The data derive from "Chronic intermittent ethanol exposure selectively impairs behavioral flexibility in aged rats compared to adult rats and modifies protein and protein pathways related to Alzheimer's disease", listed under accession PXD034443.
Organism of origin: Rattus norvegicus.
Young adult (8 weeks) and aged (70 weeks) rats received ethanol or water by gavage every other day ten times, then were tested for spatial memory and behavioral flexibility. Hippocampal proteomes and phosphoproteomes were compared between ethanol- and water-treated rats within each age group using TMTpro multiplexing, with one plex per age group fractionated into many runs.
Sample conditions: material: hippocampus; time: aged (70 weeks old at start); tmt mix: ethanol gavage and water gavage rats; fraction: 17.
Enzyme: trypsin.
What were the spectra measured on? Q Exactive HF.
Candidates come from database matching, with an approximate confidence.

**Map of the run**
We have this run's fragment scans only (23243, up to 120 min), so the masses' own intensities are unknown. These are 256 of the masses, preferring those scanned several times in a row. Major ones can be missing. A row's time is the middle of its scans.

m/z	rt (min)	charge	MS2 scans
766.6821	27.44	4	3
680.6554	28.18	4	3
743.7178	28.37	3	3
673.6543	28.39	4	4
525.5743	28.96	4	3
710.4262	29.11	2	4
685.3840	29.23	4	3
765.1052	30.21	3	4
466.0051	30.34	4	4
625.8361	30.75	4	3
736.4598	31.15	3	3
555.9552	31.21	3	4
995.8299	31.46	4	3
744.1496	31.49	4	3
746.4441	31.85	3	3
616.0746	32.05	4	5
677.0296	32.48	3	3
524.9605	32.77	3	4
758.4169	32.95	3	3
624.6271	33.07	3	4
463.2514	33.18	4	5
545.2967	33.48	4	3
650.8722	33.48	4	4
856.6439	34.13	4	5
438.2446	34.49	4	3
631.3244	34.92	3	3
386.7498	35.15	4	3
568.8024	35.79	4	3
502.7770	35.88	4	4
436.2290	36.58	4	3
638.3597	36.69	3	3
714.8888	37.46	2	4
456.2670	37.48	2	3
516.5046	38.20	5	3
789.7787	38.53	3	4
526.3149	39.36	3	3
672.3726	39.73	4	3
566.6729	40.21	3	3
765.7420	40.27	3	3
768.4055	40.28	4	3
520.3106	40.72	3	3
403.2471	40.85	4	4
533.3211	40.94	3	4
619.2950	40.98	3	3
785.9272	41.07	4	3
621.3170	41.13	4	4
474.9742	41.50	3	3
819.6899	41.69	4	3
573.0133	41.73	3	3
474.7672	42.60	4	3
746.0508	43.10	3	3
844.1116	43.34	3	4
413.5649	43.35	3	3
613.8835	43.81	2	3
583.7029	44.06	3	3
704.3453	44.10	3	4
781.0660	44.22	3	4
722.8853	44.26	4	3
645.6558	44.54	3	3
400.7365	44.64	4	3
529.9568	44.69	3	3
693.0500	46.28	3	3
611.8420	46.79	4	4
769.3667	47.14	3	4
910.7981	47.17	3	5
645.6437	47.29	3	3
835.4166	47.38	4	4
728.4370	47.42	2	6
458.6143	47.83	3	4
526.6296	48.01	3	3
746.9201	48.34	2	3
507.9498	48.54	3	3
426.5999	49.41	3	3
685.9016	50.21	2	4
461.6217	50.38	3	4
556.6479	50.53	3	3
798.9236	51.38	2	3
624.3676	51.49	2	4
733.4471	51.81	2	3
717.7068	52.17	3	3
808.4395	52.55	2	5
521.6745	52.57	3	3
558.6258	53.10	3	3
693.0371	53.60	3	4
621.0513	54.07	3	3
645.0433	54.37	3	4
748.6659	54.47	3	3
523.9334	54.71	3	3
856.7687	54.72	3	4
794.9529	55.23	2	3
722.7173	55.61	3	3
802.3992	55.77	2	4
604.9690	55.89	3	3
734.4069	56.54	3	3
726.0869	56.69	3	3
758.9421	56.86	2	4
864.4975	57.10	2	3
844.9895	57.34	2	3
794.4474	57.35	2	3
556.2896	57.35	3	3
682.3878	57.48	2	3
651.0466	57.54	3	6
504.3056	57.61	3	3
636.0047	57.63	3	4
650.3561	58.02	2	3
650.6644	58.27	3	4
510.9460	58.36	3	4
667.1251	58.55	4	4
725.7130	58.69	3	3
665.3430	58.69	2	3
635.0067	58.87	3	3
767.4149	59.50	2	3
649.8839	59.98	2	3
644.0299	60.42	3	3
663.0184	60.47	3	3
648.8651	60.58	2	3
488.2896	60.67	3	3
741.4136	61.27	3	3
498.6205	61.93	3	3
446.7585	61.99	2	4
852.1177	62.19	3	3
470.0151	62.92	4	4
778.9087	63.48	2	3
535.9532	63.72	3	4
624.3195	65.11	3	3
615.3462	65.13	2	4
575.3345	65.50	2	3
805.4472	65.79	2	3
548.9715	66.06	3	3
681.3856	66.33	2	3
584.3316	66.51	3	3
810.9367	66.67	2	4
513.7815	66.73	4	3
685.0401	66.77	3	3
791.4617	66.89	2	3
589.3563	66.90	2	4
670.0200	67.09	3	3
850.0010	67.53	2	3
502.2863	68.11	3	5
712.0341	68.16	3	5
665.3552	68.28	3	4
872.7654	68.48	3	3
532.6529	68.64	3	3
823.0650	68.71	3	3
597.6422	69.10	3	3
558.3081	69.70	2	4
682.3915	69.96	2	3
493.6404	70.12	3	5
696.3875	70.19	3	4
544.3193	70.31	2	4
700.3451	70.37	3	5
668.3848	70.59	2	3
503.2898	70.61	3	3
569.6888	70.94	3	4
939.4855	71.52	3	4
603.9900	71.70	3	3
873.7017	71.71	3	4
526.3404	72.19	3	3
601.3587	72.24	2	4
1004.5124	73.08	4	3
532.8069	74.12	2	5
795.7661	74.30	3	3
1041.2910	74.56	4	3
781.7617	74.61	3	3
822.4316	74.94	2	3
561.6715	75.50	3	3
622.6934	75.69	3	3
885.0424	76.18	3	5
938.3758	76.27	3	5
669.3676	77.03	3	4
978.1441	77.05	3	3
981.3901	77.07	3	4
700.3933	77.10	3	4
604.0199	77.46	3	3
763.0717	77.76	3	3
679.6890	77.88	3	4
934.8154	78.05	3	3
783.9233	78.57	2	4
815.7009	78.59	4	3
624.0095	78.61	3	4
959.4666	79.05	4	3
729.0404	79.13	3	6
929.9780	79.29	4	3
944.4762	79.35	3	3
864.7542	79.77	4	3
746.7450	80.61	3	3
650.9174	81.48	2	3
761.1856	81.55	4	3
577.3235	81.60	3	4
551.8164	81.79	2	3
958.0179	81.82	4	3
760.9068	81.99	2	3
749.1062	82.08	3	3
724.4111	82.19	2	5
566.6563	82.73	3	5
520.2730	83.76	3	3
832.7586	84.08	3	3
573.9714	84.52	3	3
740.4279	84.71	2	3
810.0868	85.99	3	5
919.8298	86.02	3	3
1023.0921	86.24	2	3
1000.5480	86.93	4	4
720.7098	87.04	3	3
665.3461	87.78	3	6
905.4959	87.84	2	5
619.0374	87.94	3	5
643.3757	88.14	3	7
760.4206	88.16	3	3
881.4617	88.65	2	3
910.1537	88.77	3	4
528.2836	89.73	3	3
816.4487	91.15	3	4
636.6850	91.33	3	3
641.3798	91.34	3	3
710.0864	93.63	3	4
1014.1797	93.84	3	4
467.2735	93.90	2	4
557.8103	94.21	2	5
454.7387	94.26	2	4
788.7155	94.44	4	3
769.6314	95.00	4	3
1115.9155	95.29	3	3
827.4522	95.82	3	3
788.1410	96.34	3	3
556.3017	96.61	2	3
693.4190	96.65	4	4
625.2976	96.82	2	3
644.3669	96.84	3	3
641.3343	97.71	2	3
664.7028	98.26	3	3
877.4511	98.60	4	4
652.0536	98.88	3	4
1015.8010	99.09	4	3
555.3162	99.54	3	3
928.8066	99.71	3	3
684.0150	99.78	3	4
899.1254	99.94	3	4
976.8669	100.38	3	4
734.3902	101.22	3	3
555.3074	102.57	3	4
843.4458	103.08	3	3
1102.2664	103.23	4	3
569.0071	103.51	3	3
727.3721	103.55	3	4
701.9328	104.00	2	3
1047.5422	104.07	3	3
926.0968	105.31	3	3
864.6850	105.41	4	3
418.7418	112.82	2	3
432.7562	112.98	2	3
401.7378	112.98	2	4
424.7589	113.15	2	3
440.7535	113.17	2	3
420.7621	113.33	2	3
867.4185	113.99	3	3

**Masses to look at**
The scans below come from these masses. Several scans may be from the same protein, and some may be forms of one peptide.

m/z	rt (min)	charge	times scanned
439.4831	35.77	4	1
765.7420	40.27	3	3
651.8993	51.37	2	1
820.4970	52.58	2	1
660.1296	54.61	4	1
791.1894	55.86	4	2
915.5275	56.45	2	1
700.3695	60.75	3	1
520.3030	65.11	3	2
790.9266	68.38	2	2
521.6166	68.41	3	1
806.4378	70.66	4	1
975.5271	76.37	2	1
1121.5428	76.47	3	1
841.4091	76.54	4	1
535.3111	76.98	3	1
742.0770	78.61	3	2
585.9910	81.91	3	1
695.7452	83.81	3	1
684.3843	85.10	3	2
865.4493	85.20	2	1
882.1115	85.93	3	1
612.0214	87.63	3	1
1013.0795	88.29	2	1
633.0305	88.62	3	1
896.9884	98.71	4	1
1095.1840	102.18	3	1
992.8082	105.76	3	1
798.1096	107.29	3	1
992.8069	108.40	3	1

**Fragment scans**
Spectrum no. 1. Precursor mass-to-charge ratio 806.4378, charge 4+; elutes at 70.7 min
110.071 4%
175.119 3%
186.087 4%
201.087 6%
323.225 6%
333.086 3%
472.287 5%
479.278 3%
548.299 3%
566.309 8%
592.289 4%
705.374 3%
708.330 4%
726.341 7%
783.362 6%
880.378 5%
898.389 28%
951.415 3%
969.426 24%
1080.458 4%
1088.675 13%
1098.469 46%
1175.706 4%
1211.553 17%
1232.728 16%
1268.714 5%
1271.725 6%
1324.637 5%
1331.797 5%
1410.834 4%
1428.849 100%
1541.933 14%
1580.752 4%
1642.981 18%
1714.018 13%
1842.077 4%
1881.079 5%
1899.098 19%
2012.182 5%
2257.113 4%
Peaks accounted for: 175.119 (y1); 186.087 (GQ internal); 201.087 (AE internal); 333.086 (C[+57.0215]GD internal); 472.287 (y4); 479.278 (b2); 548.299 (b3-H2O); 566.309 (b3); 708.330 (b4-H2O); 726.341 (b4); 783.362 (b5); 880.378 (b6-H2O); 898.389 (b6); 951.415 (b7-H2O); 969.426 (b7); 1080.458 (b8-H2O); 1088.675 (y7); 1098.469 (b8); 1175.706 (y8); 1211.553 (b9); 1232.728 (y9); 1324.637 (b10); 1331.797 (y10); 1410.834 (y11-H2O); 1428.849 (y11); 1541.933 (y12); 1580.752 (b13); 1642.981 (y13); 1714.018 (y14); 1842.077 (y15); 1881.079 (y16-H2O); 1899.098 (y16); 2012.182 (y17)
Candidates:
  [+304.2071]-SSSC[+57.0215]GDAELLGQATLPVGSPSK[+304.2071]PLSR	secure

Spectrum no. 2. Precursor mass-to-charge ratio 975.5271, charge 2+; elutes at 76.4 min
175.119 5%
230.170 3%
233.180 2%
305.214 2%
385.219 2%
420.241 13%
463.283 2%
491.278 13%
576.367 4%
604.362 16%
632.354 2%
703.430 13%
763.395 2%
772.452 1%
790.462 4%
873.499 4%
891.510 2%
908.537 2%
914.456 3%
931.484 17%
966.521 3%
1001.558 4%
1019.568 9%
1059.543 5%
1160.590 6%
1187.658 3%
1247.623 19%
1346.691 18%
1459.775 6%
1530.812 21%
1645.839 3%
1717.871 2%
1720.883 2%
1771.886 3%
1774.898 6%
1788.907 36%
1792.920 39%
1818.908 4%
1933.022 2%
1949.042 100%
Peaks accounted for: 175.119 (y1); 305.214 (intact tag); 385.219 (y3-NH3); 420.241 (b1); 463.283 (a2); 491.278 (b2); 576.367 (a3); 604.362 (b3); 632.354 (y5); 703.430 (b4); 763.395 (y6); 772.452 (b5-H2O); 790.462 (b5); 873.499 (b6-H2O); 891.510 (b6); 914.456 (y8-NH3); 931.484 (y8); 966.521 (parent-H2O++); 1001.558 (b7-H2O); 1019.568 (b7); 1059.543 (y9); 1160.590 (y10); 1187.658 (b9); 1247.623 (y11); 1346.691 (y12); 1459.775 (y13); 1530.812 (y14)
Candidates:
  [+304.2071]-DAIVSTQPAMMVNLR	secure

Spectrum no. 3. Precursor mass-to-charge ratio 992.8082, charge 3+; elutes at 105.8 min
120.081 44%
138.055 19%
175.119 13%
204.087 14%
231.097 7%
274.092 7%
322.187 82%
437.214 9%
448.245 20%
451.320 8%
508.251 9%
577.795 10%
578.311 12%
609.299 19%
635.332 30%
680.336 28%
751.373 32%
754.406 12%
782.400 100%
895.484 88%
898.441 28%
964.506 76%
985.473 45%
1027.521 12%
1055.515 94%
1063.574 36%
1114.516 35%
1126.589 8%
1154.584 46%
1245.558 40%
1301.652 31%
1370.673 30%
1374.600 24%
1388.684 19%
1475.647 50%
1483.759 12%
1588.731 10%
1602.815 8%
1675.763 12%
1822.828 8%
Peaks accounted for: 120.081 (immonium F); 175.119 (y1); 231.097 (TE internal); 322.187 (y2); 437.214 (y3); 508.251 (y4); 578.311 (b3); 609.299 (y5); 635.332 (b4); 680.336 (y6); 751.373 (y7); 754.406 (a5); 782.400 (b5); 895.484 (b6); 898.441 (y8); 985.473 (y9); 1027.521 (a7); 1055.515 (b7); 1114.516 (y10); 1126.589 (a8); 1154.584 (b8); 1245.558 (y11); 1301.652 (b9); 1370.673 (b10-H2O); 1374.600 (y12); 1388.684 (b10); 1475.647 (y13); 1483.759 (b11-H2O); 1588.731 (y14); 1602.815 (b12); 1675.763 (y15); 1822.828 (y16)
Candidates:
  [+304.2071]-SGEGFLC[+57.0215]VFSITEMESFAATADFR	secure

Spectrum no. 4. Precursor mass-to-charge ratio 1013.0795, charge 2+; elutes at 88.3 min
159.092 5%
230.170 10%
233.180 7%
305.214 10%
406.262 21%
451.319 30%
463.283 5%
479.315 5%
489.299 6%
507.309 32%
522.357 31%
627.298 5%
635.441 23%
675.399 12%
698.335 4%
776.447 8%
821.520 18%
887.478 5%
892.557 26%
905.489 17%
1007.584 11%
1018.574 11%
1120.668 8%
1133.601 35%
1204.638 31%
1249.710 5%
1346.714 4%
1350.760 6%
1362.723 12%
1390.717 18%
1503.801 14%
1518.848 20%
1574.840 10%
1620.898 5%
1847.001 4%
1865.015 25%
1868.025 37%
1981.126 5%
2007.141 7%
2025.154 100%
Peaks accounted for: 159.092 (immonium W); 305.214 (intact tag); 406.262 (b1); 451.319 (y1); 479.315 (a2); 489.299 (b2-H2O); 507.309 (b2); 522.357 (y2); 627.298 (PATELD internal); 635.441 (y3); 675.399 (b4); 776.447 (b5); 821.520 (y4); 887.478 (b6-H2O); 892.557 (y5); 905.489 (b6); 1007.584 (y6); 1018.574 (b7); 1120.668 (y7); 1133.601 (b8); 1204.638 (b9); 1249.710 (y8); 1350.760 (y9); 1362.723 (a10); 1390.717 (b10); 1503.801 (b11); 1518.848 (y11); 1574.840 (b12); 2025.154 (parent)
Candidates:
  [+304.2071]-TTPATELDAWLAK[+304.2071]	secure

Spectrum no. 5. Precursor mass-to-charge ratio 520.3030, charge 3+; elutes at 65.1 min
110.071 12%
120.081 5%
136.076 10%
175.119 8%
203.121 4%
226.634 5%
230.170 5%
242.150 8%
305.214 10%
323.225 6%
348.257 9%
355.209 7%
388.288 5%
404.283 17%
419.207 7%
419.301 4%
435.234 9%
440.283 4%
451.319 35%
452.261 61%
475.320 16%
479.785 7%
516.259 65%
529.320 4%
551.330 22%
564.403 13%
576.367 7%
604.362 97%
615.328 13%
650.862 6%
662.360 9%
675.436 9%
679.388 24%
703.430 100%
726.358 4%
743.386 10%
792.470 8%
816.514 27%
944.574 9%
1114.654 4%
Peaks accounted for: 175.119 (y1); 242.150 (LQ internal); 305.214 (intact tag); 355.209 (y3-CH4SO); 404.283 (b1); 419.207 (y3); 452.261 (y4-CH4SO); 475.320 (b2); 516.259 (y4); 551.330 (y5-CH4SO); 576.367 (a3); 604.362 (b3); 615.328 (y5); 675.436 (a4); 679.388 (y6-CH4SO); 703.430 (b4); 726.358 (y6-NH3); 743.386 (y6); 792.470 (y7-CH4SO); 816.514 (b5); 944.574 (b6)
Candidates:
  [+304.2071]-VAEVLQVPPM[+15.9949]R	secure

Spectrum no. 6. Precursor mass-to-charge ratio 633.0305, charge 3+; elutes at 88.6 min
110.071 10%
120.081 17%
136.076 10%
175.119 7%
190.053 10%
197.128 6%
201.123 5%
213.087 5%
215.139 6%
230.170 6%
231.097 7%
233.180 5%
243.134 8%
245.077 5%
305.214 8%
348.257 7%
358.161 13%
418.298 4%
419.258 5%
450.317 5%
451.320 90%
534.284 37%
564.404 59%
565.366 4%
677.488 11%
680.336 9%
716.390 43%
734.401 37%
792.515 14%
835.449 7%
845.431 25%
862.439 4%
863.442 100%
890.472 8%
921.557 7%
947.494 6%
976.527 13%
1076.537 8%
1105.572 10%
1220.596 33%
Peaks accounted for: 201.123 (VT internal); 213.087 (TE-H2O internal); 215.139 (EL-CO internal); 231.097 (TE internal); 243.134 (EL internal); 245.077 (ED internal); 305.214 (intact tag); 358.161 (LED internal); 419.258 (b1); 451.320 (y1); 534.284 (b2); 564.404 (y2); 677.488 (y3); 716.390 (b4-H2O); 734.401 (b4); 792.515 (y4); 835.449 (a5); 845.431 (b5-H2O); 863.442 (b5); 921.557 (y5); 976.527 (b6); 1105.572 (b7); 1220.596 (b8)
Candidates:
  [+304.2071]-NDVTELEDLIK[+304.2071]	secure

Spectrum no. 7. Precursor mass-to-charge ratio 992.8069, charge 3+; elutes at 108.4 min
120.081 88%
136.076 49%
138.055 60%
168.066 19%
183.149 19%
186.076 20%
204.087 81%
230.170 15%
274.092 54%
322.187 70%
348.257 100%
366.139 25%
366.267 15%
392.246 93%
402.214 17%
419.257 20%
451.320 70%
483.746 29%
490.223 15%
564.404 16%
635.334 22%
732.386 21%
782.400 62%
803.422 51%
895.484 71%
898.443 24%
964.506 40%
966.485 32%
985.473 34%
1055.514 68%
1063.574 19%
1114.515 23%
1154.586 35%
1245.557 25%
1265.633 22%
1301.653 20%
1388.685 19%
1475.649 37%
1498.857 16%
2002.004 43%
Same precursor as scan 3, but 3 min later. Shared peaks include scan 3's b9, b10, y2, y8, y9, y10, y11 and y13.
Peaks accounted for: 120.081 (immonium F); 322.187 (y2); 392.246 (b1); 635.334 (b4); 782.400 (b5); 895.484 (b6); 898.443 (y8); 985.473 (y9); 1055.514 (b7); 1114.515 (y10); 1154.586 (b8); 1245.557 (y11); 1301.653 (b9); 1388.685 (b10); 1475.649 (y13)
Candidates:
  [+304.2071]-SGEGFLC[+57.0215]VFSITEMESFAATADFR	secure

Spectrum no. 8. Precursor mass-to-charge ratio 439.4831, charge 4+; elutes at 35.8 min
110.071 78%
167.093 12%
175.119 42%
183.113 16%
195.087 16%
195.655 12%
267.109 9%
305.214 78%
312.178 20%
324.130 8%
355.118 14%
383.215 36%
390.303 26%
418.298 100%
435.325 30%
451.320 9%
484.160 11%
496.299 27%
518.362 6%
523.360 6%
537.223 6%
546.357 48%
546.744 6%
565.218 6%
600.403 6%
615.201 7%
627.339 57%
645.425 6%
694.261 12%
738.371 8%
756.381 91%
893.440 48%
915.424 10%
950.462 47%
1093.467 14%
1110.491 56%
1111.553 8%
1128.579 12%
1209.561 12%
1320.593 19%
Peaks accounted for: 110.071 (immonium H); 167.093 (GH-CO internal); 175.119 (y1); 195.087 (GH internal); 267.109 (HE internal); 305.214 (intact tag); 312.178 (y2); 324.130 (GHE internal); 355.118 (C[+57.0215]GH internal); 383.215 (y3); 390.303 (a1); 418.298 (b1); 484.160 (C[+57.0215]GHE internal); 496.299 (y4); 518.362 (a2); 546.357 (b2); 546.744 (y9-H2O++); 627.339 (y5); 645.425 (b3); 738.371 (y6-H2O); 756.381 (y6); 893.440 (y7); 950.462 (y8); 1093.467 (y9-NH3); 1110.491 (y9); 1111.553 (b7-NH3); 1128.579 (b7); 1209.561 (y10); 1320.593 (y11-NH3)
Candidates:
  [+304.2071]-LQVC[+57.0215]GHEMLAHR	secure

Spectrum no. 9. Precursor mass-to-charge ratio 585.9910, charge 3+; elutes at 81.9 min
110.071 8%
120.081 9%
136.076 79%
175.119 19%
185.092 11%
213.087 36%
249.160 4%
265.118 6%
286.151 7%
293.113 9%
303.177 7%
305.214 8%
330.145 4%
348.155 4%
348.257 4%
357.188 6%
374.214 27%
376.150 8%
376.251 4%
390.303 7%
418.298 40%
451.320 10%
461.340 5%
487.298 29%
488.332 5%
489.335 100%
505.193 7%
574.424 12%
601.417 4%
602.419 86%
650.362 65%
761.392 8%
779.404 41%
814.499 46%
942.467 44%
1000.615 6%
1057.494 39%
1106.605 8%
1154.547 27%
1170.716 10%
Peaks accounted for: 136.076 (immonium Y); 175.119 (y1); 185.092 (PD-CO internal); 213.087 (PD internal); 265.118 (YE-CO internal); 286.151 (y2-NH3); 293.113 (YE internal); 303.177 (y2); 305.214 (intact tag); 357.188 (y3-NH3); 374.214 (y3); 376.150 (PDY internal); 390.303 (a1); 418.298 (b1); 461.340 (a2); 487.298 (y4); 489.335 (b2); 505.193 (PDYE internal); 574.424 (a3); 602.419 (b3); 650.362 (y5); 761.392 (y6-H2O); 779.404 (y6); 814.499 (b5); 942.467 (y7); 1057.494 (y8); 1106.605 (b7); 1154.547 (y9)
Candidates:
  [+304.2071]-LALPDYEYLAQR	secure

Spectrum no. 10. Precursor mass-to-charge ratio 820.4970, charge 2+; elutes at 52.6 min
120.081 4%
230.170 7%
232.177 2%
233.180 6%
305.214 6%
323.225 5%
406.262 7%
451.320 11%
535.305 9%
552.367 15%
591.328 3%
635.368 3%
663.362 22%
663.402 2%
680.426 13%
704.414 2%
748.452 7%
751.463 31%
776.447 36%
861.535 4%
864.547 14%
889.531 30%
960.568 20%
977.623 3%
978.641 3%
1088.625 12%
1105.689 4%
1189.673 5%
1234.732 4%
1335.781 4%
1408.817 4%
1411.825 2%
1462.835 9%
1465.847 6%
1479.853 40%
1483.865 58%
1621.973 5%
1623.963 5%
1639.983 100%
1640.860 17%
Peaks accounted for: 305.214 (intact tag); 406.262 (b1); 451.320 (y1); 535.305 (b2); 552.367 (y2); 635.368 (a3); 663.362 (b3); 663.402 (y3-NH3); 680.426 (y3); 748.452 (a4); 751.463 (y4); 776.447 (b4); 861.535 (a5); 864.547 (y5); 889.531 (b5); 960.568 (b6); 977.623 (y6); 1088.625 (b7); 1105.689 (y7); 1189.673 (b8); 1234.732 (y8); 1639.983 (parent)
Candidates:
  [+304.2071]-TEQLIAQTK[+304.2071]	secure

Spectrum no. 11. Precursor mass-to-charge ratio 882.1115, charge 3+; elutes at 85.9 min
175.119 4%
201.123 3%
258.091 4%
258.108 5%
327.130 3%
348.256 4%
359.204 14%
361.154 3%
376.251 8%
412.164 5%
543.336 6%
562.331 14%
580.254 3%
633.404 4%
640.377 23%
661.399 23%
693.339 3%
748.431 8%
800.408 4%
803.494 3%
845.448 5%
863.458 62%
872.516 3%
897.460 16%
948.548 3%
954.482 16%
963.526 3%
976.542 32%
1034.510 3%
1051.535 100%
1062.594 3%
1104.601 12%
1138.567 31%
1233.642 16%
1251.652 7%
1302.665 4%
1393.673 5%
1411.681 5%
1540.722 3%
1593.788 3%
Peaks accounted for: 175.119 (y1); 201.123 (LS internal); 258.091 (PC[+57.0215] internal); 258.108 (QE internal); 348.256 (a1); 359.204 (y3); 361.154 (C[+57.0215]LS internal); 376.251 (b1); 412.164 (PGPC[+57.0215] internal); 562.331 (b2); 580.254 (PGPC[+57.0215]PA internal); 633.404 (a3); 640.377 (y6); 661.399 (b3); 748.431 (b4); 800.408 (y7); 845.448 (b5-H2O); 863.458 (b5); 897.460 (y8); 948.548 (a6); 954.482 (y9); 976.542 (b6); 1034.510 (y10-NH3); 1051.535 (y10); 1104.601 (b7); 1138.567 (y11); 1233.642 (b8); 1251.652 (y12); 1393.673 (b9); 1411.681 (y13); 1540.722 (y14); 1593.788 (b11)
Candidates:
  [+304.2071]-AWVSDIQEC[+57.0215]LSPGPC[+57.0215]PAISPR	secure

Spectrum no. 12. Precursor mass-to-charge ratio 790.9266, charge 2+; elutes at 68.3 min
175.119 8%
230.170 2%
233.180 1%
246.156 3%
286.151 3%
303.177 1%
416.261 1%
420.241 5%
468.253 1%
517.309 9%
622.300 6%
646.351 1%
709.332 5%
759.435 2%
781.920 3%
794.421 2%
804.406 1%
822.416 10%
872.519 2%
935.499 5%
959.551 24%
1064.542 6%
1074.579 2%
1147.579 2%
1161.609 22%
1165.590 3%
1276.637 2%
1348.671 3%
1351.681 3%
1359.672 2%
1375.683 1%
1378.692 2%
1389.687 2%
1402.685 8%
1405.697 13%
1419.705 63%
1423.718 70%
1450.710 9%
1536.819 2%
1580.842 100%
Peaks accounted for: 175.119 (y1); 286.151 (y2-NH3); 303.177 (y2); 416.261 (y3); 420.241 (b1); 517.309 (y4); 622.300 (b3); 646.351 (y5); 709.332 (b4); 759.435 (y6); 781.920 (parent-H2O++); 794.421 (a5); 804.406 (b5-H2O); 822.416 (b5); 872.519 (y7); 935.499 (b6); 959.551 (y8); 1064.542 (b7); 1074.579 (y9); 1147.579 (b8-H2O); 1161.609 (y10); 1165.590 (b8); 1580.842 (parent)
Candidates:
  [+304.2071]-DSDSILETLQR	secure

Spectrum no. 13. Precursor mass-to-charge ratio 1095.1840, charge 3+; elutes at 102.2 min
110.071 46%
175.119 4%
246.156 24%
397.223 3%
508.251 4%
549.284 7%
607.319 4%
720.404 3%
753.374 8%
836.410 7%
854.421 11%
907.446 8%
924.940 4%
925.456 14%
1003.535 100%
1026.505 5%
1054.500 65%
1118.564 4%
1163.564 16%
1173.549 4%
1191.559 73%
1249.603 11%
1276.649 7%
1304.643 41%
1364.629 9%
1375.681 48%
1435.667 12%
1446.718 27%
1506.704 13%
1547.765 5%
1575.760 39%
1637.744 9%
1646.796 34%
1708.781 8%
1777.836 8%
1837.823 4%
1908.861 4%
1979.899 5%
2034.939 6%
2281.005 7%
Peaks accounted for: 110.071 (immonium H); 175.119 (y1); 246.156 (y2); 397.223 (PWL internal); 508.251 (y4); 549.284 (b2); 607.319 (y5); 720.404 (y6); 753.374 (b4); 836.410 (b5-H2O); 854.421 (b5); 907.446 (b6-H2O); 924.940 (b15++); 925.456 (b6); 1003.535 (y8); 1026.505 (a7); 1054.500 (b7); 1118.564 (y9); 1163.564 (a8); 1173.549 (b8-H2O); 1191.559 (b8); 1249.603 (y10); 1276.649 (a9); 1304.643 (b9); 1364.629 (y11); 1375.681 (b10); 1435.667 (y12); 1446.718 (b11); 1506.704 (y13); 1547.765 (a12); 1575.760 (b12); 1637.744 (y14); 1646.796 (b13); 1708.781 (y15); 1777.836 (b14); 1837.823 (y16); 1908.861 (y17); 1979.899 (y18); 2034.939 (b17); 2281.005 (b19)
Candidates:
  [+304.2071]-EDGFTAEHLAAEAMAADMDPWLVFDAR	secure

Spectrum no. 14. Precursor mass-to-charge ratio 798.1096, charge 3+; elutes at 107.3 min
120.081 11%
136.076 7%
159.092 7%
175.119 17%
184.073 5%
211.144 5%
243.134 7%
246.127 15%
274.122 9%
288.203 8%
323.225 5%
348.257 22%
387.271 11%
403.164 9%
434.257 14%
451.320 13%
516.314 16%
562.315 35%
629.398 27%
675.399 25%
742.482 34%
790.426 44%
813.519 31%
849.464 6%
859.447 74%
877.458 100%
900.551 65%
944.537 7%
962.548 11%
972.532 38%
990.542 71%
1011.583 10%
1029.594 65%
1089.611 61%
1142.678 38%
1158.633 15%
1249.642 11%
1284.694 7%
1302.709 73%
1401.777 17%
Peaks accounted for: 175.119 (y1); 243.134 (LE internal); 246.127 (C[+57.0215]L-CO internal); 274.122 (C[+57.0215]L internal); 288.203 (y2); 387.271 (y3); 403.164 (C[+57.0215]LE internal); 434.257 (b1); 516.314 (y4); 562.315 (b2); 629.398 (y5); 675.399 (b3); 742.482 (y6); 790.426 (b4); 813.519 (y7); 849.464 (a5); 859.447 (b5-H2O); 877.458 (b5); 900.551 (y8); 962.548 (a6); 972.532 (b6-H2O); 990.542 (b6); 1011.583 (y9-H2O); 1029.594 (y9); 1089.611 (b7); 1142.678 (y10); 1249.642 (b8); 1284.694 (y11-H2O); 1302.709 (y11); 1401.777 (y12)
Candidates:
  [+304.2071]-EQLDSLVC[+57.0215]LESAILEVLR as its M+1 isotope	secure

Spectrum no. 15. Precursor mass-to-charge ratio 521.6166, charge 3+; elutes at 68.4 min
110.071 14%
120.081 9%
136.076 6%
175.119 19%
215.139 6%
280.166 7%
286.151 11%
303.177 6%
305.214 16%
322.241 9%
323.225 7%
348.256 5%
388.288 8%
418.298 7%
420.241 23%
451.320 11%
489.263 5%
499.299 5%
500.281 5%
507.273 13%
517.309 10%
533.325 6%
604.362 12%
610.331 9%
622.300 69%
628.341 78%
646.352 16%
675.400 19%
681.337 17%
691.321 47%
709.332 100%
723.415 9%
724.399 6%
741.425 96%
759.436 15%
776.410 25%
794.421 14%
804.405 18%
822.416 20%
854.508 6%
Compared with scan 12, this peptide measures about 18.01 Da lighter. Shared peaks include scan 12's b1, b3, b4, b5, y1, y2 and y4. Shifted by that mass: scan 12's y5 to 628.341, y6 to 741.425, y7 to 854.508.
Peaks accounted for: 175.119 (y1); 215.139 (TL internal); 286.151 (y2-NH3); 303.177 (y2); 305.214 (intact tag); 420.241 (b1); 489.263 (b2-H2O); 499.299 (y4-H2O); 500.281 (y4-NH3); 507.273 (b2); 517.309 (y4); 610.331 (y5-H2O); 622.300 (b3); 628.341 (y5); 681.337 (a4); 691.321 (b4-H2O); 709.332 (b4); 723.415 (y6-H2O); 724.399 (y6-NH3); 741.425 (y6); 794.421 (a5); 804.405 (b5-H2O); 822.416 (b5); 854.508 (y7)
Candidates:
  [+304.2071]-DSDSILE[-18.0106]TLQR	favoured
  [+304.2071]-DSDSILET[-18.0106]LQR	outside chance

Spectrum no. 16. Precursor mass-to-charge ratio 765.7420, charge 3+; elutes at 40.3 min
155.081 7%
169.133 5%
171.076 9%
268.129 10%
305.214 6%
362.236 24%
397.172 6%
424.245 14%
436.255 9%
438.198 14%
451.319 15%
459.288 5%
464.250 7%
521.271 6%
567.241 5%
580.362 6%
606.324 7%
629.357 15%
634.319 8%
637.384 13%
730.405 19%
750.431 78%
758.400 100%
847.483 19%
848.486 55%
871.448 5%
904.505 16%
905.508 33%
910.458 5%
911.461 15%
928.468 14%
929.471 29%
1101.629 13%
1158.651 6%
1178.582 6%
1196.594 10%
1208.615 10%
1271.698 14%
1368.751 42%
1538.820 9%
Peaks accounted for: 155.081 (GP internal); 171.076 (P[+15.9949]G internal); 268.129 (PP[+15.9949]G internal); 305.214 (intact tag); 362.236 (b1); 397.172 (PP[+15.9949]GE internal); 424.245 (y5++); 438.198 (P[+15.9949]GPP[+15.9949]G internal); 451.319 (y1); 459.288 (b2); 464.250 (PP[+15.9949]GPV internal); 521.271 (PP[+15.9949]GPVG internal); 567.241 (PP[+15.9949]GEP[+15.9949]G internal); 580.362 (y2); 629.357 (b4); 637.384 (y3); 730.405 (a5); 750.431 (y4); 758.400 (b5); 847.483 (y5); 871.448 (b6); 904.505 (y6); 910.458 (b7-H2O); 928.468 (b7)
Candidates:
  [+304.2071]-GPP[+15.9949]GEP[+15.9949]GPP[+15.9949]GPVGPP[+15.9949]GEK[+304.2071]	uncertain
  [+304.2071]-GPP[+15.9949]GEP[+15.9949]GP[+15.9949]PGPVGPP[+15.9949]GEK[+304.2071]	outside chance

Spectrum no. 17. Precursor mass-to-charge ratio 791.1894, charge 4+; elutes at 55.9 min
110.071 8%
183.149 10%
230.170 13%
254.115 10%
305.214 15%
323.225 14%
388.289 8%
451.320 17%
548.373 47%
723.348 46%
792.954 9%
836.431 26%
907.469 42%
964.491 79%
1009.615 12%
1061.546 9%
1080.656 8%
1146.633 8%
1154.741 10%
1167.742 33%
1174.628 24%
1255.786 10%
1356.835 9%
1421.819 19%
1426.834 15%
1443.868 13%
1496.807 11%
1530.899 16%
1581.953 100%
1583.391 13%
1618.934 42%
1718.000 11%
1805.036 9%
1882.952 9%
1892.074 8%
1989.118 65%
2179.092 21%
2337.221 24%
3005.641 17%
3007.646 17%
Peaks accounted for: 305.214 (intact tag); 451.320 (y1); 548.373 (y2); 723.348 (b4); 836.431 (b5); 907.469 (b6); 964.491 (b7); 1061.546 (b8); 1146.633 (a9); 1154.741 (y5); 1174.628 (b9); 1255.786 (y6); 1356.835 (y7); 1426.834 (y8-NH3); 1443.868 (y8); 1530.899 (y9)
Candidates:
  [+304.2071]-SSEDLAGPLPSSVSSSTTSSK[+304.2071]PK[+304.2071]	secure

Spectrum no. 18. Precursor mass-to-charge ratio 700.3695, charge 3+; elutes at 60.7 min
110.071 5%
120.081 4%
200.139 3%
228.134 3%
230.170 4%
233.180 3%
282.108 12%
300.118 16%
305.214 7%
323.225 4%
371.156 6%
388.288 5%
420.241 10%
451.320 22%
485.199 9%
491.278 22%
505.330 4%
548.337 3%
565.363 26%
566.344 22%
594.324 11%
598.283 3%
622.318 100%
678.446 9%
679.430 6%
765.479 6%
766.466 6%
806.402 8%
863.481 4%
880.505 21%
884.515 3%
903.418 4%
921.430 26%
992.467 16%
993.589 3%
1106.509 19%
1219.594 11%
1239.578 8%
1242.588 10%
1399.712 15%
Peaks accounted for: none made
Candidates: no reliable match

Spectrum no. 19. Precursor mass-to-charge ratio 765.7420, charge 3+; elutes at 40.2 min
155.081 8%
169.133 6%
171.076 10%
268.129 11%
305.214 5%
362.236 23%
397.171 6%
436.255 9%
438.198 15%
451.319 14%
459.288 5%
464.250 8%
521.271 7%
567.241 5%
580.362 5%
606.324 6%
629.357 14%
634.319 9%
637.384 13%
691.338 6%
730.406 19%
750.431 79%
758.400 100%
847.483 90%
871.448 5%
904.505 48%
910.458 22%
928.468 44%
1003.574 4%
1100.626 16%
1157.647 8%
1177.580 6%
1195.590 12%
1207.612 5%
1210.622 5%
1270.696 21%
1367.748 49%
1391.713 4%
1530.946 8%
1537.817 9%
Peaks accounted for: 155.081 (GP internal); 171.076 (P[+15.9949]G internal); 268.129 (PP[+15.9949]G internal); 305.214 (intact tag); 362.236 (b1); 397.171 (PP[+15.9949]GE internal); 438.198 (P[+15.9949]GPP[+15.9949]G internal); 451.319 (y1); 459.288 (b2); 464.250 (PP[+15.9949]GPV internal); 521.271 (PP[+15.9949]GPVG internal); 567.241 (PP[+15.9949]GEP[+15.9949]G internal); 580.362 (y2); 629.357 (b4); 637.384 (y3); 730.406 (a5); 750.431 (y4); 758.400 (b5); 847.483 (y5); 871.448 (b6); 904.505 (y6); 910.458 (b7-H2O); 928.468 (b7); 1003.574 (y7); 1100.626 (y8); 1157.647 (y9); 1177.580 (b10-H2O); 1195.590 (b10); 1270.696 (y10); 1367.748 (y11); 1391.713 (b12); 1537.817 (y13)
Candidates:
  [+304.2071]-GPP[+15.9949]GEP[+15.9949]GPP[+15.9949]GPVGPP[+15.9949]GEK[+304.2071]	favoured

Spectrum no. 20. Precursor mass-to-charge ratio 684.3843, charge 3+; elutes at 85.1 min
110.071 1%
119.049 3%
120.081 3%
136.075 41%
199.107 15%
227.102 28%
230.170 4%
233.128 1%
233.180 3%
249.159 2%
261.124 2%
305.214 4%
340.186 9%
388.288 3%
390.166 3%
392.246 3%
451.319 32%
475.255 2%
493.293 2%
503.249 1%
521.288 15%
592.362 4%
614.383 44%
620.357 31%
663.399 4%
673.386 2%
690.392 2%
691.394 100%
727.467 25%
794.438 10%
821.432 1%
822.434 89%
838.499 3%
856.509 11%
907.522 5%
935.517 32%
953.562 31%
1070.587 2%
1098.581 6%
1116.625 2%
Peaks accounted for: 136.075 (immonium Y); 199.107 (PE-CO internal); 227.102 (PE internal); 233.128 (YP-CO internal); 261.124 (YP internal); 305.214 (intact tag); 340.186 (PEL internal); 390.166 (YPE internal); 392.246 (b1); 451.319 (y1); 493.293 (a2); 503.249 (LYPE internal); 521.288 (b2); 592.362 (a3); 614.383 (y2); 620.357 (b3); 663.399 (a4); 673.386 (b4-H2O); 691.394 (b4); 727.467 (y3); 794.438 (a5); 822.434 (b5); 838.499 (y4-H2O); 856.509 (y4); 907.522 (a6); 935.517 (b6); 953.562 (y5); 1070.587 (a7); 1098.581 (b7); 1116.625 (y6)
Candidates:
  [+304.2071]-SEVAMLYPELYK[+304.2071]	secure

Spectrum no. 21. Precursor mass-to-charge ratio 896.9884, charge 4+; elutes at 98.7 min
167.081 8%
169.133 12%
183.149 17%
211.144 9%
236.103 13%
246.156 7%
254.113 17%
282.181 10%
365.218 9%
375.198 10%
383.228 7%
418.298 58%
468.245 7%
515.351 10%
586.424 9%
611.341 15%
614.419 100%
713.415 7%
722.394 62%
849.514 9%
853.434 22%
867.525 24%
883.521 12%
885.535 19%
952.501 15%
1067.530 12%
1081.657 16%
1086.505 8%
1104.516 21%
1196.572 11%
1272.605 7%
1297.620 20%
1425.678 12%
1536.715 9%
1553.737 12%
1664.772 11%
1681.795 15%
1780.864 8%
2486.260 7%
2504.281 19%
Peaks accounted for: 183.149 (PI-CO internal); 211.144 (PI internal); 246.156 (y2); 282.181 (PIA internal); 375.198 (y3); 383.228 (PIAT internal); 418.298 (b1); 468.245 (y8-NH3++); 515.351 (b2); 586.424 (a3); 611.341 (PIATID internal); 614.419 (b3); 722.394 (y6); 853.434 (y7); 867.525 (b6-H2O); 885.535 (b6); 952.501 (y8); 1067.530 (y9); 1081.657 (b8); 1196.572 (y10); 1297.620 (y11); 1425.678 (y12); 1536.715 (y13-NH3); 1553.737 (y13); 1664.772 (y14-NH3); 1681.795 (y14); 1780.864 (y15); 2486.260 (y22-H2O); 2504.281 (y22)
Candidates:
  [+304.2071]-IPVPSSPVPIATIDLVQQQTEDVMPHIEAR	secure
Probable co-eluting peptide: [+304.2071]-YADDSFTPAFVSTVGIDFK[+304.2071] (3+), giving 713.415 (y3); 883.521 (y5); 1104.516 (b7); 1272.605 (b9)

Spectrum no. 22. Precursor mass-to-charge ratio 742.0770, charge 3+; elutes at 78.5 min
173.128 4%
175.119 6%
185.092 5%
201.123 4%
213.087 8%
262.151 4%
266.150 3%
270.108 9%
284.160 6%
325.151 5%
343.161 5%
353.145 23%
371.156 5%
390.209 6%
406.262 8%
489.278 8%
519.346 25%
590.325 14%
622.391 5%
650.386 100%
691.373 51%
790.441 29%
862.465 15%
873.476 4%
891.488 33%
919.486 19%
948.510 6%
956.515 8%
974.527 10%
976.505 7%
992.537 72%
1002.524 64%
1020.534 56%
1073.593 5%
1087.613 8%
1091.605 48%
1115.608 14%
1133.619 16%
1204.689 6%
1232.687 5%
Peaks accounted for: 173.128 (VT-CO internal); 175.119 (y1); 185.092 (PD-CO internal); 201.123 (VT internal); 213.087 (PD internal); 262.151 (y2); 270.108 (PDG internal); 371.156 (PDGT internal); 390.209 (y3); 406.262 (b1); 489.278 (y4); 519.346 (b2); 590.325 (y5); 622.391 (a3); 650.386 (b3); 691.373 (y6); 790.441 (y7); 862.465 (b5); 873.476 (y8-H2O); 891.488 (y8); 919.486 (b6); 974.527 (y9-H2O); 992.537 (y9); 1002.524 (b7-H2O); 1020.534 (b7); 1073.593 (y10-H2O); 1091.605 (y10); 1115.608 (b8-H2O); 1133.619 (b8); 1204.689 (y11); 1232.687 (b9)
Candidates:
  [+304.2071]-TIMPDGTIVTTVTTVQSR	secure

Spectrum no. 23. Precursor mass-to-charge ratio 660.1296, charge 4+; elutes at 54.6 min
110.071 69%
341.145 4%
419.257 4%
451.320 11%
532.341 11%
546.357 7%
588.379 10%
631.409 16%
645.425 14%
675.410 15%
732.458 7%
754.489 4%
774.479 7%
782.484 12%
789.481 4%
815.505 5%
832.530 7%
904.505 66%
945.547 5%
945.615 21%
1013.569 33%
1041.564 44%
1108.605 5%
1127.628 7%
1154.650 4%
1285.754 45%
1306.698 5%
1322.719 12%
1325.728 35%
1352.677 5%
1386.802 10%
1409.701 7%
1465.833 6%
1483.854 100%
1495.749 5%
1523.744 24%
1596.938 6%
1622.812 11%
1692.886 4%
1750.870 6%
Peaks accounted for: 110.071 (immonium H); 341.145 (PQD internal); 419.257 (b1); 451.320 (y1); 532.341 (b2); 631.409 (b3); 732.458 (b4); 789.481 (b5); 815.505 (y4-NH3); 832.530 (y4); 904.505 (b6); 945.615 (y5); 1013.569 (a7); 1041.564 (b7); 1154.650 (b8); 1285.754 (y8); 1386.802 (y9); 1465.833 (y10-H2O); 1483.854 (y10); 1596.938 (y11); 1692.886 (b13)
Candidates:
  [+304.2071]-NLVTGDHIPTPQDLPQRK[+304.2071]	secure

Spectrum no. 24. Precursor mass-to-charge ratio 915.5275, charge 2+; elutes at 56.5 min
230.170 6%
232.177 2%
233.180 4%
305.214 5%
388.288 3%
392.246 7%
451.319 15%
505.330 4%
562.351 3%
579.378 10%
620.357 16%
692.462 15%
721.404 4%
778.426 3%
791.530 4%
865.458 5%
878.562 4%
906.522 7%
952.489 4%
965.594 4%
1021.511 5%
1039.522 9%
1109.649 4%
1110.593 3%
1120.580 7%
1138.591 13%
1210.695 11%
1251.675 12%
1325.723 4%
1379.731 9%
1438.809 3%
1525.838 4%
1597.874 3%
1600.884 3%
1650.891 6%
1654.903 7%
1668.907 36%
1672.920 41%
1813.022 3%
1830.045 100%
Peaks accounted for: 305.214 (intact tag); 392.246 (b1); 451.319 (y1); 505.330 (b2); 562.351 (y2-NH3); 579.378 (y2); 620.357 (b3); 692.462 (y3); 721.404 (b4); 778.426 (b5); 791.530 (y4); 865.458 (b6); 878.562 (y5); 906.522 (parent-H2O++); 952.489 (b7); 965.594 (y6); 1021.511 (b8-H2O); 1039.522 (b8); 1109.649 (y8); 1110.593 (a9); 1120.580 (b9-H2O); 1138.591 (b9); 1210.695 (y9); 1251.675 (b10); 1325.723 (y10); 1379.731 (b11); 1438.809 (y11); 1830.045 (parent)
Candidates:
  [+304.2071]-SLDTGSSSVLQK[+304.2071]	secure

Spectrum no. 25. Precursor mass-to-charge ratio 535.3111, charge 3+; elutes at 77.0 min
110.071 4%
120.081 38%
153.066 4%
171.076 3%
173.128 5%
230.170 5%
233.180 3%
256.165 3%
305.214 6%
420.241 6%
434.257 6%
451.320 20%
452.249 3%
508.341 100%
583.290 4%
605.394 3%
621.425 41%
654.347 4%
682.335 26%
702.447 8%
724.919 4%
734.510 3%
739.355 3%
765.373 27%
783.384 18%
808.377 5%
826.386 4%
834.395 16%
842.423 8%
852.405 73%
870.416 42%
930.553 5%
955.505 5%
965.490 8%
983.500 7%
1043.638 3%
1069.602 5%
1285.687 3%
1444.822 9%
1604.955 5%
Peaks accounted for: 120.081 (immonium F); 305.214 (intact tag); 420.241 (b1); 451.320 (y1); 508.341 (y2); 621.425 (y3); 654.347 (a3); 682.335 (b3); 734.510 (y4); 765.373 (b4-H2O); 783.384 (b4); 842.423 (a5); 852.405 (b5-H2O); 870.416 (b5); 955.505 (a6); 965.490 (b6-H2O); 983.500 (b6)
Candidates:
  [+304.2071]-DDFTSIIGK[+304.2071]	secure

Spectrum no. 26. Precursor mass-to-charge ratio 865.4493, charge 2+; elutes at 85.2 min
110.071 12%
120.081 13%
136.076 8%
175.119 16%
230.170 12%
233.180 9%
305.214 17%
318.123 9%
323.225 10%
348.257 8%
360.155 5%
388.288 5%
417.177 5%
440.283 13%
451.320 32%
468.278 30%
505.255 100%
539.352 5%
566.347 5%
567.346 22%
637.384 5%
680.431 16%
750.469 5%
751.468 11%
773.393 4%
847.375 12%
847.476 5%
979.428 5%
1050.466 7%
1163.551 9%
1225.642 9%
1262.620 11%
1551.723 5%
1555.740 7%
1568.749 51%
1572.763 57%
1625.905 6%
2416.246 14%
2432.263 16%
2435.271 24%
Peaks accounted for: 120.081 (immonium F); 136.076 (immonium Y); 175.119 (y1); 305.214 (intact tag); 318.123 (y2-NH3); 360.155 (DPF internal); 417.177 (PFN[+0.9840]G internal); 440.283 (a1); 468.278 (b1); 505.255 (y4); 539.352 (a2); 567.346 (b2); 680.431 (b3); 751.468 (b4); 847.375 (y7-NH3); 979.428 (y8); 1050.466 (y9); 1163.551 (y10); 1225.642 (b8); 1262.620 (y11)
Candidates:
  [+304.2071]-YVLADPFN[+0.9840]GIC[+57.0215]R	secure

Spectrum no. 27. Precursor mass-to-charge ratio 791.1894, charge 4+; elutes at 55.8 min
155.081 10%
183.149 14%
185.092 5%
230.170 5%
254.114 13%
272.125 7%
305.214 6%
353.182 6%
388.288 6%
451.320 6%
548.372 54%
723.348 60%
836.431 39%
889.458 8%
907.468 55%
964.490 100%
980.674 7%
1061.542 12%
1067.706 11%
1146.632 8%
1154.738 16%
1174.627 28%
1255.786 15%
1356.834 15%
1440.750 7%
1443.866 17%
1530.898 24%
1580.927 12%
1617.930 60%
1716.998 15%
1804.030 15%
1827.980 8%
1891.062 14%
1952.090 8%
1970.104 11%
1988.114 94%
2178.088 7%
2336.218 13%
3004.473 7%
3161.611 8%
Same precursor as scan 17 and at about the same time. Recurring here: scan 17's b9, y1, y2, y5, y6, y7, y8 and y9.
Peaks accounted for: 155.081 (GP internal); 185.092 (PS internal); 254.114 (PSS-H2O internal); 272.125 (PSS internal); 305.214 (intact tag); 451.320 (y1); 548.372 (y2); 723.348 (b4); 836.431 (b5); 889.458 (b6-H2O); 907.468 (b6); 964.490 (b7); 980.674 (y3); 1061.542 (b8); 1067.706 (y4); 1146.632 (a9); 1154.738 (y5); 1174.627 (b9); 1255.786 (y6); 1356.834 (y7); 1443.866 (y8); 1530.898 (y9); 1617.930 (y10); 1716.998 (y11); 1804.030 (y12); 1891.062 (y13); 1970.104 (y14-H2O); 1988.114 (y14)
Candidates:
  [+304.2071]-SSEDLAGPLPSSVSSSTTSSK[+304.2071]PK[+304.2071]	secure

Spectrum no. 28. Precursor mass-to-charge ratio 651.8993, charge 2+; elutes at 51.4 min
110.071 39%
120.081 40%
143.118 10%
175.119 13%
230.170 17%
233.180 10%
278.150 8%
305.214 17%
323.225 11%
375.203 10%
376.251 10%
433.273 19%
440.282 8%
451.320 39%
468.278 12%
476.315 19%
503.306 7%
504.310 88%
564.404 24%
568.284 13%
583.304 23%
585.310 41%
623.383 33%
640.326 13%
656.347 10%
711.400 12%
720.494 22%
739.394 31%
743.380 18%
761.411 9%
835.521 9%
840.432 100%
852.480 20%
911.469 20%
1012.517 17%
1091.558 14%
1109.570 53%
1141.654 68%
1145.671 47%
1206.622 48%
Peaks accounted for: none made
Candidates: no reliable match

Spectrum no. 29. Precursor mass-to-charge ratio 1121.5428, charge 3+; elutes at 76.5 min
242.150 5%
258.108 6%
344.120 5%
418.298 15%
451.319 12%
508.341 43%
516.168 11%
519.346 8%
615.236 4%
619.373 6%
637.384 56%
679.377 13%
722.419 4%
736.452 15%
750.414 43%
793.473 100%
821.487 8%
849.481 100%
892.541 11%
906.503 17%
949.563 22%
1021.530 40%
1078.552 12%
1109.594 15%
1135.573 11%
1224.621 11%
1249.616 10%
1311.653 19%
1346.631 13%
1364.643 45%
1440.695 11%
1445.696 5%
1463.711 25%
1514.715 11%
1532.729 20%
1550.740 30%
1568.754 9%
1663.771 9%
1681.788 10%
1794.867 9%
Peaks accounted for: 242.150 (IQ internal); 258.108 (QE internal); 344.120 (DGGN internal); 418.298 (b1); 451.319 (y1); 508.341 (y2); 519.346 (b2); 619.373 (y3-H2O); 637.384 (y3); 679.377 (b3); 722.419 (a4); 736.452 (y4); 750.414 (b4); 793.473 (y5); 821.487 (a5); 849.481 (b5); 892.541 (y6); 906.503 (b6); 949.563 (y7); 1021.530 (b7); 1078.552 (b8); 1109.594 (y8); 1135.573 (b9); 1224.621 (y9); 1249.616 (b10); 1311.653 (y10); 1346.631 (b11-H2O); 1364.643 (b11); 1440.695 (y11); 1445.696 (b12-H2O); 1463.711 (b12); 1532.729 (b13-H2O); 1550.740 (b13); 1568.754 (y12); 1663.771 (b14-H2O); 1681.788 (b14); 1794.867 (b15)
Candidates:
  [+304.2071]-LTC[+57.0215]AVGDGGNDVSMIQESDC[+57.0215]GVGVEGK[+304.2071]	secure

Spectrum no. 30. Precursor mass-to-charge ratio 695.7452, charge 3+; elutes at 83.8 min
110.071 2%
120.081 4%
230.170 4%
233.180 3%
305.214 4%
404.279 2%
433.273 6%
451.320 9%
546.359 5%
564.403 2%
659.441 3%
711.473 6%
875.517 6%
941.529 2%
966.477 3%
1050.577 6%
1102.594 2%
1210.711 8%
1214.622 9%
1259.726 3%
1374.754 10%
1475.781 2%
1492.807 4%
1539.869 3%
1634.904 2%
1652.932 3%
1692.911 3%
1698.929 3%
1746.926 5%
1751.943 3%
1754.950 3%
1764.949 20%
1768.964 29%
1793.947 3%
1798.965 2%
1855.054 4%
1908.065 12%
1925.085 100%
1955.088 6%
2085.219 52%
Peaks accounted for: 120.081 (immonium F); 305.214 (intact tag); 433.273 (b1); 451.320 (y1); 546.359 (b2); 564.403 (y2); 659.441 (b3); 711.473 (y3); 875.517 (b5); 941.529 (y5); 1210.711 (y7); 1259.726 (b8); 1374.754 (b9); 1539.869 (y10); 1634.904 (b11); 2085.219 (parent)
Candidates:
  [+304.2071]-QIISELRDDFLK[+304.2071]	secure

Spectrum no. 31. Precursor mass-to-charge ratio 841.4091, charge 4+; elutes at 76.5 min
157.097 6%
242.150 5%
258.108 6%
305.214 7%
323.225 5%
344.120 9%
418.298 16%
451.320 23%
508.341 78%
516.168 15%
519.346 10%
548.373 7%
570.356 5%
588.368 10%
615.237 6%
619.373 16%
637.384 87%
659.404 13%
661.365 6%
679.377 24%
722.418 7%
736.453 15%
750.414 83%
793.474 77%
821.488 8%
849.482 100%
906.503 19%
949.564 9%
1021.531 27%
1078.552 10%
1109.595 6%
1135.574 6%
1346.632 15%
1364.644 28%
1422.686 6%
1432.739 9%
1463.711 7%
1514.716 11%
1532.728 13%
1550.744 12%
The same neutral mass as scan 29, in a different charge state and at about the same time. Recurring here: that scan's b13, y1, y2, y3, y4, y5, y7 and y8.
Peaks accounted for: 157.097 (VG internal); 242.150 (IQ internal); 258.108 (QE internal); 305.214 (intact tag); 344.120 (DGGN internal); 418.298 (b1); 451.320 (y1); 508.341 (y2); 519.346 (b2); 619.373 (y3-H2O); 637.384 (y3); 661.365 (b3-H2O); 679.377 (b3); 722.418 (a4); 736.453 (y4); 750.414 (b4); 793.474 (y5); 821.488 (a5); 849.482 (b5); 906.503 (b6); 949.564 (y7); 1021.531 (b7); 1078.552 (b8); 1109.595 (y8); 1135.574 (b9); 1346.632 (b11-H2O); 1364.644 (b11); 1422.686 (y11-H2O); 1463.711 (b12); 1532.728 (b13-H2O); 1550.744 (b13)
Candidates:
  [+304.2071]-LTC[+57.0215]AVGDGGNDVSMIQESDC[+57.0215]GVGVEGK[+304.2071]	secure

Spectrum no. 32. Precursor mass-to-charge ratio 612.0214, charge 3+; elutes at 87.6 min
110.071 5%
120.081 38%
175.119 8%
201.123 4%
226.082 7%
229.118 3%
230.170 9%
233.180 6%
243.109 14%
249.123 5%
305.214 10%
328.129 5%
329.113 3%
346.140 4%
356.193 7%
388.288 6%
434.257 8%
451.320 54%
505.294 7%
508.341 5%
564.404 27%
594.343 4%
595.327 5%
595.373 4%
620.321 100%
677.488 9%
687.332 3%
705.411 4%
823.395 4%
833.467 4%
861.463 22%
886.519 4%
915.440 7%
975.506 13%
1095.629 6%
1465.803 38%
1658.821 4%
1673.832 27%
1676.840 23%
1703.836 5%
Peaks accounted for: 226.082 (b2-NH3); 243.109 (b2); 305.214 (intact tag); 356.193 (b3); 451.320 (y1); 564.404 (y2); 677.488 (y3); 687.332 (b6); 915.440 (b8)
Candidates:
  NQITETLDLELIK[+304.2071]	secure

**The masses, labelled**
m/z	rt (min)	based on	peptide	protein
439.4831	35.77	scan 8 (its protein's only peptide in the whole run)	[+304.2071]-LQVC[+57.0215]GHEMLAHR	Ivns1abp (rests on one peptide)
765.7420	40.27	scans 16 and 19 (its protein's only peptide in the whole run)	[+304.2071]-GPP[+15.9949]GEP[+15.9949]GPP[+15.9949]GPVGPP[+15.9949]GEK[+304.2071] (uncertain)	C1ql3, if the peptide is right (rests on one peptide)
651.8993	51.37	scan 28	unlabelled	-
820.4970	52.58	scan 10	[+304.2071]-TEQLIAQTK[+304.2071]	Nln
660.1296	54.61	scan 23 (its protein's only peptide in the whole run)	[+304.2071]-NLVTGDHIPTPQDLPQRK[+304.2071]	Ensa (rests on one peptide)
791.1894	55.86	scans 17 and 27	[+304.2071]-SSEDLAGPLPSSVSSSTTSSK[+304.2071]PK[+304.2071]	Sh2b1
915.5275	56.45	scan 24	[+304.2071]-SLDTGSSSVLQK[+304.2071]	Sfr1
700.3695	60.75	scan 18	unlabelled	-
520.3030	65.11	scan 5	[+304.2071]-VAEVLQVPPM[+15.9949]R	Ndufv2
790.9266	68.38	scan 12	[+304.2071]-DSDSILETLQR	Ndufv2
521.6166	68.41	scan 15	[+304.2071]-DSDSILE[-18.0106]TLQR (site uncertain)	Ndufv2
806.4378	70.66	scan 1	[+304.2071]-SSSC[+57.0215]GDAELLGQATLPVGSPSK[+304.2071]PLSR	C2cd2l
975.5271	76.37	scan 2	[+304.2071]-DAIVSTQPAMMVNLR	C2cd2l
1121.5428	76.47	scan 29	[+304.2071]-LTC[+57.0215]AVGDGGNDVSMIQESDC[+57.0215]GVGVEGK[+304.2071]	Atp9a
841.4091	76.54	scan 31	[+304.2071]-LTC[+57.0215]AVGDGGNDVSMIQESDC[+57.0215]GVGVEGK[+304.2071]	Atp9a
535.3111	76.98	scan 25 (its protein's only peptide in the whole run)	[+304.2071]-DDFTSIIGK[+304.2071]	Nbas (rests on one peptide)
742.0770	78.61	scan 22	[+304.2071]-TIMPDGTIVTTVTTVQSR	C2cd2l
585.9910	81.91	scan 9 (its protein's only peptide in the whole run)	[+304.2071]-LALPDYEYLAQR	Cstpp1 (rests on one peptide)
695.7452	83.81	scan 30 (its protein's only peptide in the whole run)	[+304.2071]-QIISELRDDFLK[+304.2071]	Cyp7b1 (rests on one peptide)
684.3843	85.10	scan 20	[+304.2071]-SEVAMLYPELYK[+304.2071]	Atp9a
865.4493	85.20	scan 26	[+304.2071]-YVLADPFN[+0.9840]GIC[+57.0215]R	Mfsd6
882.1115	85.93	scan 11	[+304.2071]-AWVSDIQEC[+57.0215]LSPGPC[+57.0215]PAISPR	Sh2b1
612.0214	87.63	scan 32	NQITETLDLELIK[+304.2071]	Tcp11l1
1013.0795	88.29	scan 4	[+304.2071]-TTPATELDAWLAK[+304.2071]	Bles03
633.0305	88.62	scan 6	[+304.2071]-NDVTELEDLIK[+304.2071]	Sfr1
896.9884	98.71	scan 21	[+304.2071]-IPVPSSPVPIATIDLVQQQTEDVMPHIEAR	Mfsd6
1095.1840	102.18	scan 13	[+304.2071]-EDGFTAEHLAAEAMAADMDPWLVFDAR	Bles03
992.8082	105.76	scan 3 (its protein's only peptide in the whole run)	[+304.2071]-SGEGFLC[+57.0215]VFSITEMESFAATADFR	Rala (rests on one peptide)
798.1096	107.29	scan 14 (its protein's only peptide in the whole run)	[+304.2071]-EQLDSLVC[+57.0215]LESAILEVLR as its M+1 isotope	Cyp7b1 (rests on one peptide)
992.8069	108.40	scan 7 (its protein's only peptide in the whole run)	[+304.2071]-SGEGFLC[+57.0215]VFSITEMESFAATADFR	Rala (rests on one peptide)

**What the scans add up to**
- Scans 1, 2 and 22: 3 peptides of C2CD2-like (C2cd2l, F7EUW3). These scans cover residues 244-258, 356-381 and 438-455 of its 708 residues.
- Scans 4 and 13: 2 peptides of UPF0696 protein C11orf68 homolog (Bles03, Q566Q8). These scans cover residues 58-97 of its 292 residues.
- Scans 5, 12 and 15: 2 peptides of NADH dehydrogenase [ubiquinone] flavoprotein 2, mitochondrial (Ndufv2, P19234). These scans cover residues 100-110 and 143-153 of its 248 residues.
- Scans 6 and 24: 2 peptides of Swi5-dependent recombination DNA repair protein 1 homolog (Sfr1, Q6TXG9). These scans cover residues 135-146 and 188-198 of its 251 residues.
- Scans 11, 17 and 27: 2 peptides of SH2B adapter protein 1 (Sh2b1, Q62985). These scans cover residues 126-148 and 366-386 of its 756 residues.
- Scans 14 and 30: 2 peptides of 25/26-hydroxycholesterol 7alpha-hydroxylase (Cyp7b1, A6IHA6). These scans cover residues 205-216 and 342-359 of its 507 residues.
- Scans 20, 29 and 31: 2 peptides of Phospholipid-transporting ATPase (Atp9a, A0A8I6GI47). These scans cover residues 837-863 and 958-969 of its 1105 residues.
- Scans 21 and 26: 2 peptides of Major facilitator superfamily domain-containing protein 6 (Mfsd6, A6INV8). These scans cover residues 21-32 and 642-671 of its 794 residues.